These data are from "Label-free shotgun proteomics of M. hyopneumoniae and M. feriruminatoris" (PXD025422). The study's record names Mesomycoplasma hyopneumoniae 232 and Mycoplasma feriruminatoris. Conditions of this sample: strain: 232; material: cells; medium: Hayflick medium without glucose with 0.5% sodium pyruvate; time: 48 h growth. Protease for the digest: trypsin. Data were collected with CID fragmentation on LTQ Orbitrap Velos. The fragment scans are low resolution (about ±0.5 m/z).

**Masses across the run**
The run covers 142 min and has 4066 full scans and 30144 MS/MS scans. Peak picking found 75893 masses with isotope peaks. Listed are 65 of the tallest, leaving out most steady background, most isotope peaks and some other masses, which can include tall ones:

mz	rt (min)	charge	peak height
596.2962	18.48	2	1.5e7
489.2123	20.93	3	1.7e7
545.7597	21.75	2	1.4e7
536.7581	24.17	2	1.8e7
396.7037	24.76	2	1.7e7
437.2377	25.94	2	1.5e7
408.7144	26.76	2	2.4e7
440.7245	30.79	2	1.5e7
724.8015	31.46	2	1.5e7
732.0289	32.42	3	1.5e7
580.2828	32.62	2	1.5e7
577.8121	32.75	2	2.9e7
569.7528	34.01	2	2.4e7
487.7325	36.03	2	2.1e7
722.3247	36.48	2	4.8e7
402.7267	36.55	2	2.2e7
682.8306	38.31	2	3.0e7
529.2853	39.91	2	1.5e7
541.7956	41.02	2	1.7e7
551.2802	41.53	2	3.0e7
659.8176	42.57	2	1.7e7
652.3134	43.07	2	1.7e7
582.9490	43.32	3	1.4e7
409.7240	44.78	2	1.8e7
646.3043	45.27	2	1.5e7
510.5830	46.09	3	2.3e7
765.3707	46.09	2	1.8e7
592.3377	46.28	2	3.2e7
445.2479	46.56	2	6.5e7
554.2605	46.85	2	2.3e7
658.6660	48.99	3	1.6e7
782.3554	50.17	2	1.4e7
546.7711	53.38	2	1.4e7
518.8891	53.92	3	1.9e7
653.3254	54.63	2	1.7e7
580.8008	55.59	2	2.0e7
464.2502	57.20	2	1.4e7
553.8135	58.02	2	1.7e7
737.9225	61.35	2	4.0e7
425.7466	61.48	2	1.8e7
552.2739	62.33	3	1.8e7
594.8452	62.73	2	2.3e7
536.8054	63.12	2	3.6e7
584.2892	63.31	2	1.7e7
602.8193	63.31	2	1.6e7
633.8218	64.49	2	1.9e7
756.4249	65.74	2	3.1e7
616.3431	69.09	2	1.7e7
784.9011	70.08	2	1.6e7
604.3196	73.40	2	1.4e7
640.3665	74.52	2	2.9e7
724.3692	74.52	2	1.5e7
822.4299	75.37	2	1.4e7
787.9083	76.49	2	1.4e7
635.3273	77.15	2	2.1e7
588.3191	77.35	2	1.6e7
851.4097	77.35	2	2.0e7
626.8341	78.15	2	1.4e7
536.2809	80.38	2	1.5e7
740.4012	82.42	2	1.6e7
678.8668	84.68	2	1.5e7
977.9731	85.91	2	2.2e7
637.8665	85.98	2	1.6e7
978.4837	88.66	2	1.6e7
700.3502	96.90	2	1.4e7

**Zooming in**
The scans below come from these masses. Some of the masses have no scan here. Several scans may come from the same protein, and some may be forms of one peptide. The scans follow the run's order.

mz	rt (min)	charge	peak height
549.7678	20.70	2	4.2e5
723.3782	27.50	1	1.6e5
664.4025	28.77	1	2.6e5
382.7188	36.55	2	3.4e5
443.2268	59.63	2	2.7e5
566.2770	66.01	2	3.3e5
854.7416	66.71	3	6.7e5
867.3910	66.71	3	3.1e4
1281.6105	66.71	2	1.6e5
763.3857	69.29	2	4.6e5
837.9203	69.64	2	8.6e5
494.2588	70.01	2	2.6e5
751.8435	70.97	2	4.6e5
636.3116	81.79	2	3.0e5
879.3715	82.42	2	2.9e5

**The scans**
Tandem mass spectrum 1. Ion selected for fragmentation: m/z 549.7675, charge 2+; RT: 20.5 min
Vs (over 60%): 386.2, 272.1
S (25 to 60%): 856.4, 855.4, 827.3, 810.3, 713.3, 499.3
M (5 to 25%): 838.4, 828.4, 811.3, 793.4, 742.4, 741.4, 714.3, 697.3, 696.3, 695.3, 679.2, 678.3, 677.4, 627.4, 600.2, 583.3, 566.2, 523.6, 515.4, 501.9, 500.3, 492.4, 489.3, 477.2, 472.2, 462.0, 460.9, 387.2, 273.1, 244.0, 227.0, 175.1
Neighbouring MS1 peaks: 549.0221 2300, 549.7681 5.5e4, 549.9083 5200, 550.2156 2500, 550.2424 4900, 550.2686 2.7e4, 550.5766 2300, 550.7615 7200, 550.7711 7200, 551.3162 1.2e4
Sequence: DQNNQINPR
Match confidence: 0.99
Other candidates: n/a
Protein: DUF31 domain-containing protein (mhp367, Q600T7, Mesomycoplasma hyopneumoniae)
Labelled peaks:
* 175.1 = y1
* 227.0 = b2-NH3
* 244.0 = b2
* 272.1 = y2
* 386.2 = y3
* 387.2 = y3 13C
* 472.2 = b4
* 492.4 = y8++
* 499.3 = y4
* 500.3 = y4 13C
* 600.2 = b5
* 627.4 = y5
* 695.3 = b6-H2O
* 696.3 = b6-NH3
* 697.3 = b6-NH3 13C
* 713.3 = b6
* 714.3 = b6 13C
* 741.4 = y6
* 742.4 = y6 13C
* 810.3 = b7-NH3
* 811.3 = b7-NH3 13C
* 827.3 = b7
* 828.4 = b7 13C
* 838.4 = y7-NH3
* 855.4 = y7
* 856.4 = y7 13C

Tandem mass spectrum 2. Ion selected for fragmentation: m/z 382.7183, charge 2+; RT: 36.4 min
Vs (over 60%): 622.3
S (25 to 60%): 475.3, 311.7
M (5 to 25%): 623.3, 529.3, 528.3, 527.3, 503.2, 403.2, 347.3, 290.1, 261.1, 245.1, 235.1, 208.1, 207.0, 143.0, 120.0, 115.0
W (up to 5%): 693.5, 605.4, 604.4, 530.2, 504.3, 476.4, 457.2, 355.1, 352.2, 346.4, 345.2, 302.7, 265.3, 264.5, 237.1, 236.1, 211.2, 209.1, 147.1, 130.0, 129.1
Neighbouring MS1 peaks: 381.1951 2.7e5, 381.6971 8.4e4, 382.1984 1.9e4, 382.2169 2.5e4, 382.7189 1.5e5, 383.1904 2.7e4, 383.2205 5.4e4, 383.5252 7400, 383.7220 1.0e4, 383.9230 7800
Sequence: AAFLTNK
Match confidence: 0.99
Other candidates: n/a
Protein: DUF31 domain-containing protein (mhp367, Q600T7, Mesomycoplasma hyopneumoniae)
Labelled peaks:
* 115.0 = a2
* 120.0 = F immonium
* 129.1 = y1-H2O
* 143.0 = b2
* 147.1 = y1
* 261.1 = y2
* 290.1 = b3
* 311.7 = y5++
* 347.3 = y6++
* 403.2 = b4
* 457.2 = y4-H2O
* 475.3 = y4
* 476.4 = y4 13C
* 504.3 = b5
* 622.3 = y5
* 623.3 = y5 13C
* 693.5 = y6

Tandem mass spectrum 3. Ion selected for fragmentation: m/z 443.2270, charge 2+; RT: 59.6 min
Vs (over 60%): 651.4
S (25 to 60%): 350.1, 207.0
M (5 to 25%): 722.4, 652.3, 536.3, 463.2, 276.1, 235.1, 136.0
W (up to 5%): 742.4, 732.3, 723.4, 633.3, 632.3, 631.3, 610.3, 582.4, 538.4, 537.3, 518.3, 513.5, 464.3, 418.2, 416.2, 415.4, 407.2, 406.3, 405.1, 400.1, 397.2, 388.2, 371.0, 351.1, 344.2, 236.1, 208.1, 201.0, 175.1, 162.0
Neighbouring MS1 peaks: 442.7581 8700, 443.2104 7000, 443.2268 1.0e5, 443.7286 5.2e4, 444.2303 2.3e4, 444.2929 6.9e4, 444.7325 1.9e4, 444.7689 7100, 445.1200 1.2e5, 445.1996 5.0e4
Sequence: YADIFTR
Match confidence: 0.99
Other candidates: n/a
Protein: DUF31 domain-containing protein (mhp367, Q600T7, Mesomycoplasma hyopneumoniae)
Labelled peaks:
* 175.1 = y1
* 207.0 = a2
* 235.1 = b2
* 276.1 = y2
* 350.1 = b3
* 351.1 = b3 13C
* 406.3 = y3-NH3
* 407.2 = y3-NH3 13C
* 463.2 = b4
* 464.3 = b4 13C
* 518.3 = y4-H2O
* 536.3 = y4
* 537.3 = y4 13C
* 610.3 = b5
* 651.4 = y5
* 652.3 = y5 13C
* 722.4 = y6
* 723.4 = y6 13C

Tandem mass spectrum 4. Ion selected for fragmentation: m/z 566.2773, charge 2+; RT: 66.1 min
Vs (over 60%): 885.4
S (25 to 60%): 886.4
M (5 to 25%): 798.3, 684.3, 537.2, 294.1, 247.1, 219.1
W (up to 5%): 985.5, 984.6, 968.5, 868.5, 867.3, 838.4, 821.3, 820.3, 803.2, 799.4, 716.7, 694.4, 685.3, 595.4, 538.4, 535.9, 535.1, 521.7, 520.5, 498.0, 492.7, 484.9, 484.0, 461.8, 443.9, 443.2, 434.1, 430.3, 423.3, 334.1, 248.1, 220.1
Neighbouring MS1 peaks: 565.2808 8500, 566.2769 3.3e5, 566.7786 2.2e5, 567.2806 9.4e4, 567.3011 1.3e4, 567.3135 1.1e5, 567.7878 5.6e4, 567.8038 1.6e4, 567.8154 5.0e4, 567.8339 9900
Sequence: FVSNFNEFK
Match confidence: 0.99
Other candidates: n/a
Protein: DUF31 domain-containing protein (mhp367, Q600T7, Mesomycoplasma hyopneumoniae)
Labelled peaks:
* 219.1 = a2
* 247.1 = b2
* 294.1 = y2
* 443.2 = y7++
* 537.2 = y4
* 538.4 = y4 13C
* 684.3 = y5
* 685.3 = y5 13C
* 798.3 = y6
* 799.4 = y6 13C
* 821.3 = b7-NH3
* 867.3 = y7-H2O
* 868.5 = y7-NH3
* 885.4 = y7
* 886.4 = y7 13C

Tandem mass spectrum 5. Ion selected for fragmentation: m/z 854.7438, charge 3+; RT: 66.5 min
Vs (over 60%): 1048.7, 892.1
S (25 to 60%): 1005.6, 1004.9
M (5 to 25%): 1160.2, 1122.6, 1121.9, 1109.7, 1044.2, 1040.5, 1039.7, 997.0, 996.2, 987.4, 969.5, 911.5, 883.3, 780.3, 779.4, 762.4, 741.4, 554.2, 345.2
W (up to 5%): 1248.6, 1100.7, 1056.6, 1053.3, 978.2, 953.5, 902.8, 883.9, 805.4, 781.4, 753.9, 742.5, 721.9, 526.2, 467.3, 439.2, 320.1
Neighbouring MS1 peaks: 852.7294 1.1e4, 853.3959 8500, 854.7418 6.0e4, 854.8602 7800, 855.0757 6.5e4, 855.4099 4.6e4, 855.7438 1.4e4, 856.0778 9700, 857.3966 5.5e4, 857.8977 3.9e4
Sequence: GVYFSPEPQDQGNSSNNPSVITPK
Match confidence: 0.90
Other candidates: n/a
Protein: DUF31 domain-containing protein (mhp367, Q600T7, Mesomycoplasma hyopneumoniae)
Labelled peaks:
* 320.1 = b3
* 345.2 = y3
* 467.3 = b4
* 526.2 = a5
* 554.2 = b5
* 721.9 = y14++
* 741.4 = y7
* 742.5 = y7 13C
* 753.9 = b14++
* 762.4 = b7-H2O
* 779.4 = y15++
* 780.3 = b7
* 781.4 = b7 13C
* 883.3 = y17-H2O++ or y17-NH3++
* 892.1 = y17++
* 911.5 = b17++
* 969.5 = y9
* 987.4 = b9-H2O
* 996.2 = y19-H2O++
* 1004.9 = y19++
* 1039.7 = y20-H2O++
* 1048.7 = y20++
* 1056.6 = y10
* 1109.7 = b21++
* 1121.9 = y21++
* 1160.2 = b22++
* 1248.6 = b11

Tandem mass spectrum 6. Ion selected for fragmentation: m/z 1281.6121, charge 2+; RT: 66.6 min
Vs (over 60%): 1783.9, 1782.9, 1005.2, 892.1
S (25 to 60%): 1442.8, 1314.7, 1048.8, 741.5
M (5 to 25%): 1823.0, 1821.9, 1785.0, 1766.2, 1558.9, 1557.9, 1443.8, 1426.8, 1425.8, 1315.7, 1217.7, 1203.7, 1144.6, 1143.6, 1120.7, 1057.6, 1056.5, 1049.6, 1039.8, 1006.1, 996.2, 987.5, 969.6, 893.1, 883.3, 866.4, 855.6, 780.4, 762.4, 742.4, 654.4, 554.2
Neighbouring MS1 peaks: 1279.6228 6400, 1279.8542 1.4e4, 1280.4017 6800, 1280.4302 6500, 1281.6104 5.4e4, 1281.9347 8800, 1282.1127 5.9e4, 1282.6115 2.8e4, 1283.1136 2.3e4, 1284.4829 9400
The same neutral mass as scan 5, at another charge and at about the same time. The peaks in common include scan 5's b5, b7, y7, y9, y10, y17++, y19++ and y20++.
Sequence: GVYFSPEPQDQGNSSNNPSVITPK
Match confidence: 0.99
Other candidates: n/a
Protein: DUF31 domain-containing protein (mhp367, Q600T7, Mesomycoplasma hyopneumoniae)
Labelled peaks:
* 554.2 = b5
* 741.5 = y7
* 742.4 = y7 13C
* 762.4 = b7-H2O
* 780.4 = b7
* 855.6 = y8
* 892.1 = y17++
* 969.6 = y9
* 987.5 = b9-H2O
* 996.2 = y19-H2O++
* 1005.2 = y19++
* 1048.8 = y20++
* 1056.5 = y10
* 1057.6 = y10 13C
* 1120.7 = b10
* 1143.6 = y11
* 1144.6 = y11 13C
* 1203.7 = y22++
* 1314.7 = y13
* 1315.7 = y13 13C
* 1425.8 = y14-NH3
* 1426.8 = y14-NH3 13C
* 1442.8 = y14
* 1443.8 = y14 13C
* 1557.9 = y15
* 1558.9 = y15 13C
* 1782.9 = y17
* 1783.9 = y17 13C
* 1821.9 = b17
* 1823.0 = b17 13C

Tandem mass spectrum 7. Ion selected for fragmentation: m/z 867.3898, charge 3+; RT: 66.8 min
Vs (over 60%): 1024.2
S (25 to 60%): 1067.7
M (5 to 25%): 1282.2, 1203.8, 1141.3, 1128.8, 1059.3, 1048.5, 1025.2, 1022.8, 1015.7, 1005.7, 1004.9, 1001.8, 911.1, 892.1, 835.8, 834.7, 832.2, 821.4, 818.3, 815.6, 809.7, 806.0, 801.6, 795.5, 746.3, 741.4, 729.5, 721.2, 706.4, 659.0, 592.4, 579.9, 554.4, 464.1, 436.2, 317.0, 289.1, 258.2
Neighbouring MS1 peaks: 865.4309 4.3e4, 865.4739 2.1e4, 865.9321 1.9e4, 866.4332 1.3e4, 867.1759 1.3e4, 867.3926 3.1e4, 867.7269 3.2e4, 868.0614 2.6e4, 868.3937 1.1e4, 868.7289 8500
Sequence: GVYFSPEPQDQGNSSNNPSVITPK with a calcium ion in place of two protons (+37.947 Da) (unlocalised)
Match confidence: 0.40
Other candidates: another sequence or form (prob. 0.60)
Protein: DUF31 domain-containing protein (mhp367, Q600T7, Mesomycoplasma hyopneumoniae), if the peptide is right
Labelled peaks:
* 554.4 = b5
* 579.9 = b10++
* 729.5 = b13++
* 741.4 = y7
* 911.1 = y17++
* 1024.2 = y19++
* 1067.7 = y20++
* 1128.8 = b21++
* 1141.3 = y21++

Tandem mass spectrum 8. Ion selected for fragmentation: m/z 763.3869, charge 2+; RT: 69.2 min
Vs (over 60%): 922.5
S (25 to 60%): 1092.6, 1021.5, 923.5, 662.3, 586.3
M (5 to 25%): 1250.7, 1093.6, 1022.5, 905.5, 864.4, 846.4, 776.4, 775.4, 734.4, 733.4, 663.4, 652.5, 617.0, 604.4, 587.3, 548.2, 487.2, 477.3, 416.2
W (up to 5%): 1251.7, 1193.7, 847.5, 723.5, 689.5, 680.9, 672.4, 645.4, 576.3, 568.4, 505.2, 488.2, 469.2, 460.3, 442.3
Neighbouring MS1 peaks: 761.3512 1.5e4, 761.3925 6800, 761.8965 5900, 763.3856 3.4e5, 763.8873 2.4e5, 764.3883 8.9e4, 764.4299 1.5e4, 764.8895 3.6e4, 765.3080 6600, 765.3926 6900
Sequence: FGAGTAVFLNANSEK
Match confidence: 0.99
Other candidates: n/a
Protein: DUF31 domain-containing protein (mhp367, Q600T7, Mesomycoplasma hyopneumoniae)
Labelled peaks:
* 416.2 = b5-H2O
* 460.3 = y4-NH3
* 487.2 = b6-H2O
* 505.2 = b6
* 548.2 = y5
* 576.3 = a7
* 586.3 = b7-H2O
* 587.3 = b7-H2O 13C
* 604.4 = b7
* 645.4 = y6-NH3
* 662.3 = y6
* 663.4 = y6 13C
* 680.9 = y14-H2O++
* 723.5 = a8
* 733.4 = b8-H2O
* 775.4 = y7
* 776.4 = y7 13C
* 846.4 = b9-H2O
* 864.4 = b9
* 905.5 = y8-NH3
* 922.5 = y8
* 923.5 = y8 13C
* 1021.5 = y9
* 1022.5 = y9 13C
* 1092.6 = y10
* 1093.6 = y10 13C
* 1193.7 = y11

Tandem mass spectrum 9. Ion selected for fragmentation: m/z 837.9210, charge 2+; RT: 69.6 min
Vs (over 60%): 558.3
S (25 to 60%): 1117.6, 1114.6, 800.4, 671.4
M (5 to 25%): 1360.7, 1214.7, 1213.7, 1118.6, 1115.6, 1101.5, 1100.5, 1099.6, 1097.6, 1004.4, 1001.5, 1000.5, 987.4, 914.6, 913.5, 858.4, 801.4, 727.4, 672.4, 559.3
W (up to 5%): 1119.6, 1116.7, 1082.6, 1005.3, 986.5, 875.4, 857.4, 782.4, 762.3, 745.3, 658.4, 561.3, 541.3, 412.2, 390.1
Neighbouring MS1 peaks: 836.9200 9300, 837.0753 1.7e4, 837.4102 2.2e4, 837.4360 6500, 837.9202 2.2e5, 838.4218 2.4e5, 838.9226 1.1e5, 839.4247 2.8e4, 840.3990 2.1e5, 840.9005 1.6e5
Sequence: GQEFVNSIELPANEK
Match confidence: 0.99
Other candidates: n/a
Protein: DUF31 domain-containing protein (mhp367, Q600T7, Mesomycoplasma hyopneumoniae)
Labelled peaks:
* 390.1 = y3
* 541.3 = y5-NH3
* 558.3 = y5
* 559.3 = y5 13C
* 561.3 = b5
* 658.4 = b6-NH3
* 671.4 = y6
* 672.4 = y6 13C
* 762.3 = b7
* 782.4 = y7-H2O
* 800.4 = y7
* 801.4 = y7 13C
* 857.4 = b8-H2O
* 858.4 = b8-NH3
* 875.4 = b8
* 913.5 = y8
* 914.6 = y8 13C
* 986.5 = b9-H2O
* 987.4 = b9-NH3
* 1000.5 = y9
* 1001.5 = y9 13C
* 1004.4 = b9
* 1005.3 = b9 13C
* 1097.6 = y10-NH3
* 1099.6 = b10-H2O
* 1100.5 = b10-NH3
* 1101.5 = b10-NH3 13C
* 1114.6 = y10
* 1115.6 = y10 13C
* 1117.6 = b10
* 1118.6 = b10 13C
* 1213.7 = y11
* 1360.7 = y12

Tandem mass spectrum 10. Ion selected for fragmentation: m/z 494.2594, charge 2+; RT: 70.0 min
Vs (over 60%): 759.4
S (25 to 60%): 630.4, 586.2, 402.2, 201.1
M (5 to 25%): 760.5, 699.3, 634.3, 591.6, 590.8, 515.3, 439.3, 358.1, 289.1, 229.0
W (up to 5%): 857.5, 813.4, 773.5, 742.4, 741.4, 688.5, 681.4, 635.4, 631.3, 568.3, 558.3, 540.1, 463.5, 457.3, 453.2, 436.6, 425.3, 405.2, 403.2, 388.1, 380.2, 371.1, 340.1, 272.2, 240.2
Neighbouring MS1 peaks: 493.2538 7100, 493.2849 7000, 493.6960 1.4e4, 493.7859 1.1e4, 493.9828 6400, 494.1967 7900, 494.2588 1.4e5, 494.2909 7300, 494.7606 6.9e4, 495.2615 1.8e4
Sequence: DIEDLINR
Match confidence: 0.99
Other candidates: n/a
Protein: DUF31 domain-containing protein (mhp367, Q600T7, Mesomycoplasma hyopneumoniae)
Labelled peaks:
* 201.1 = a2
* 229.0 = b2
* 272.2 = y2-NH3
* 289.1 = y2
* 340.1 = b3-H2O
* 358.1 = b3
* 380.2 = y6++
* 402.2 = y3
* 403.2 = y3 13C
* 515.3 = y4
* 558.3 = a5
* 568.3 = b5-H2O
* 586.2 = b5
* 630.4 = y5
* 631.3 = y5 13C
* 681.4 = b6-H2O
* 699.3 = b6
* 741.4 = y6-H2O
* 759.4 = y6
* 760.5 = y6 13C
* 813.4 = b7

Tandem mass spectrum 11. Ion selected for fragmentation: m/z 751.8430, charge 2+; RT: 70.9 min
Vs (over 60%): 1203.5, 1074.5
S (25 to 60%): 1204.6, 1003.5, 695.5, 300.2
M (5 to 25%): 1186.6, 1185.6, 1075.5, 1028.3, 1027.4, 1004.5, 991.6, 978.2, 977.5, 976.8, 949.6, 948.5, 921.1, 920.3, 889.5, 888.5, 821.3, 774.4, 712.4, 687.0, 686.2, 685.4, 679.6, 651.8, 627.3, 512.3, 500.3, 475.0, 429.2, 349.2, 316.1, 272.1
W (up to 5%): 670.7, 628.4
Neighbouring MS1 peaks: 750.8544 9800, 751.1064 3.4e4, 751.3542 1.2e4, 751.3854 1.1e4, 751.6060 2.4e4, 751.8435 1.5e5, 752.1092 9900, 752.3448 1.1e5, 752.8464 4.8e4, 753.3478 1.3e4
Sequence: IWEADNFDYTTK
Match confidence: 0.99
Other candidates: n/a
Protein: DUF31 domain-containing protein (mhp367, Q600T7, Mesomycoplasma hyopneumoniae)
Labelled peaks:
* 272.1 = a2
* 300.2 = b2
* 349.2 = y3
* 429.2 = b3
* 500.3 = b4
* 512.3 = y4
* 627.3 = y5
* 628.4 = y5 13C
* 695.5 = y11++
* 712.4 = b6-NH3
* 774.4 = y6
* 888.5 = y7
* 889.5 = y7 13C
* 991.6 = b8
* 1003.5 = y8
* 1004.5 = y8 13C
* 1074.5 = y9
* 1075.5 = y9 13C
* 1185.6 = y10-H2O
* 1203.5 = y10
* 1204.6 = y10 13C

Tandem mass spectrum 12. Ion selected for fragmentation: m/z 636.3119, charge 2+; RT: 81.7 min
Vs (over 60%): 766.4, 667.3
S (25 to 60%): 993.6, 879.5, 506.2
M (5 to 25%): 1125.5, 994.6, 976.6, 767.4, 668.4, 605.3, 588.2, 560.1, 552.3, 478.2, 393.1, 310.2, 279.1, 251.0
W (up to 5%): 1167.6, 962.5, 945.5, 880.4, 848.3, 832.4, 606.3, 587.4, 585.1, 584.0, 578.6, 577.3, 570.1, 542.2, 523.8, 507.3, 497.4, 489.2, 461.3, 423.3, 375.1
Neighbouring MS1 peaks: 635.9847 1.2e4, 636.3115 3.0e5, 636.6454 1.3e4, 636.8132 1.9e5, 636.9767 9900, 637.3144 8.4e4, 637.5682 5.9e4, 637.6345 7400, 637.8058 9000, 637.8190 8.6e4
Sequence: DYNLVDEIYK
Match confidence: 0.99
Other candidates: n/a
Protein: DUF31 domain-containing protein (mhp367, Q600T7, Mesomycoplasma hyopneumoniae)
Labelled peaks:
* 251.0 = a2
* 279.1 = b2
* 310.2 = y2
* 375.1 = b3-H2O
* 393.1 = b3
* 423.3 = y3
* 478.2 = a4
* 489.2 = b4-NH3
* 497.4 = y8++
* 506.2 = b4
* 507.3 = b4 13C
* 552.3 = y4
* 577.3 = a5
* 587.4 = b5-H2O
* 588.2 = b5-NH3
* 605.3 = b5
* 606.3 = b5 13C
* 667.3 = y5
* 668.4 = y5 13C
* 766.4 = y6
* 767.4 = y6 13C
* 832.4 = b7-NH3
* 879.5 = y7
* 880.4 = y7 13C
* 945.5 = b8-NH3
* 962.5 = b8
* 976.6 = y8-NH3
* 993.6 = y8
* 994.6 = y8 13C
* 1125.5 = b9

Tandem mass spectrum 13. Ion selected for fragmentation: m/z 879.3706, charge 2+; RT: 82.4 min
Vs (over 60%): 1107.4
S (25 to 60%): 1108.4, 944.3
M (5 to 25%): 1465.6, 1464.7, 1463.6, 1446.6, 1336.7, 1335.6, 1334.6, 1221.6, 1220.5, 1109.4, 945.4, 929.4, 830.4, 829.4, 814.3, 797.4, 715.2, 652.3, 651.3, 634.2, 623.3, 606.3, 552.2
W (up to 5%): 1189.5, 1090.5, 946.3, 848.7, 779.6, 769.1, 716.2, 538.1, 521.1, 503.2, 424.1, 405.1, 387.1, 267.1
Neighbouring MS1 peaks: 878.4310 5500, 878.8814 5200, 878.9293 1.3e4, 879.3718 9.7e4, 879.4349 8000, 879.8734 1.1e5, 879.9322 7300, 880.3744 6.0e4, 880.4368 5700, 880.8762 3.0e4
Sequence: YMENLYDNYFEEK
Match confidence: 0.99
Other candidates: n/a
Protein: DUF31 domain-containing protein (mhp367, Q600T7, Mesomycoplasma hyopneumoniae)
Labelled peaks:
* 267.1 = a2
* 387.1 = y3-H2O
* 405.1 = y3
* 424.1 = b3
* 521.1 = b4-NH3
* 538.1 = b4
* 552.2 = y4
* 623.3 = a5
* 634.2 = b5-NH3
* 651.3 = b5
* 652.3 = b5 13C
* 715.2 = y5
* 716.2 = y5 13C
* 814.3 = b6
* 829.4 = y6
* 830.4 = y6 13C
* 929.4 = b7
* 944.3 = y7
* 945.4 = y7 13C
* 1090.5 = y8-NH3
* 1107.4 = y8
* 1108.4 = y8 13C
* 1189.5 = b9-NH3
* 1220.5 = y9
* 1221.6 = y9 13C
* 1334.6 = y10
* 1335.6 = y10 13C
* 1446.6 = y11-NH3
* 1463.6 = y11
* 1464.7 = y11 13C

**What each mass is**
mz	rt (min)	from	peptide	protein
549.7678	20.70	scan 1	DQNNQINPR	mhp367
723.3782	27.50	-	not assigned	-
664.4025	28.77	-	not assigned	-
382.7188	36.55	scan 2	AAFLTNK	mhp367
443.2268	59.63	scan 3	YADIFTR	mhp367
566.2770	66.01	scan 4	FVSNFNEFK	mhp367
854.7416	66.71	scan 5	GVYFSPEPQDQGNSSNNPSVITPK	mhp367
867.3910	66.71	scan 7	GVYFSPEPQDQGNSSNNPSVITPK, carrying a calcium ion in place of two protons (+37.947 Da) at an undetermined site (only a guess)	mhp367, if the peptide is right
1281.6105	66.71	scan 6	GVYFSPEPQDQGNSSNNPSVITPK	mhp367
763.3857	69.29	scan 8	FGAGTAVFLNANSEK	mhp367
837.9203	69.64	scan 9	GQEFVNSIELPANEK	mhp367
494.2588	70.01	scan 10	DIEDLINR	mhp367
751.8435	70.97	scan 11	IWEADNFDYTTK	mhp367
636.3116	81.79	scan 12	DYNLVDEIYK	mhp367
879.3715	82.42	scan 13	YMENLYDNYFEEK	mhp367

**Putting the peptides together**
- Scans 1, 2, 3, 4, 5, 6, 8, 9, 10, 11, 12 and 13: 11 peptides of DUF31 domain-containing protein (mhp367, Q600T7, Mesomycoplasma hyopneumoniae). These scans cover residues 204-210, 214-235, 253-261, 311-323, 346-353, 358-372, 376-384, 402-413, 430-453 and 511-520 of its 524 residues. Scan 7 may belong here too.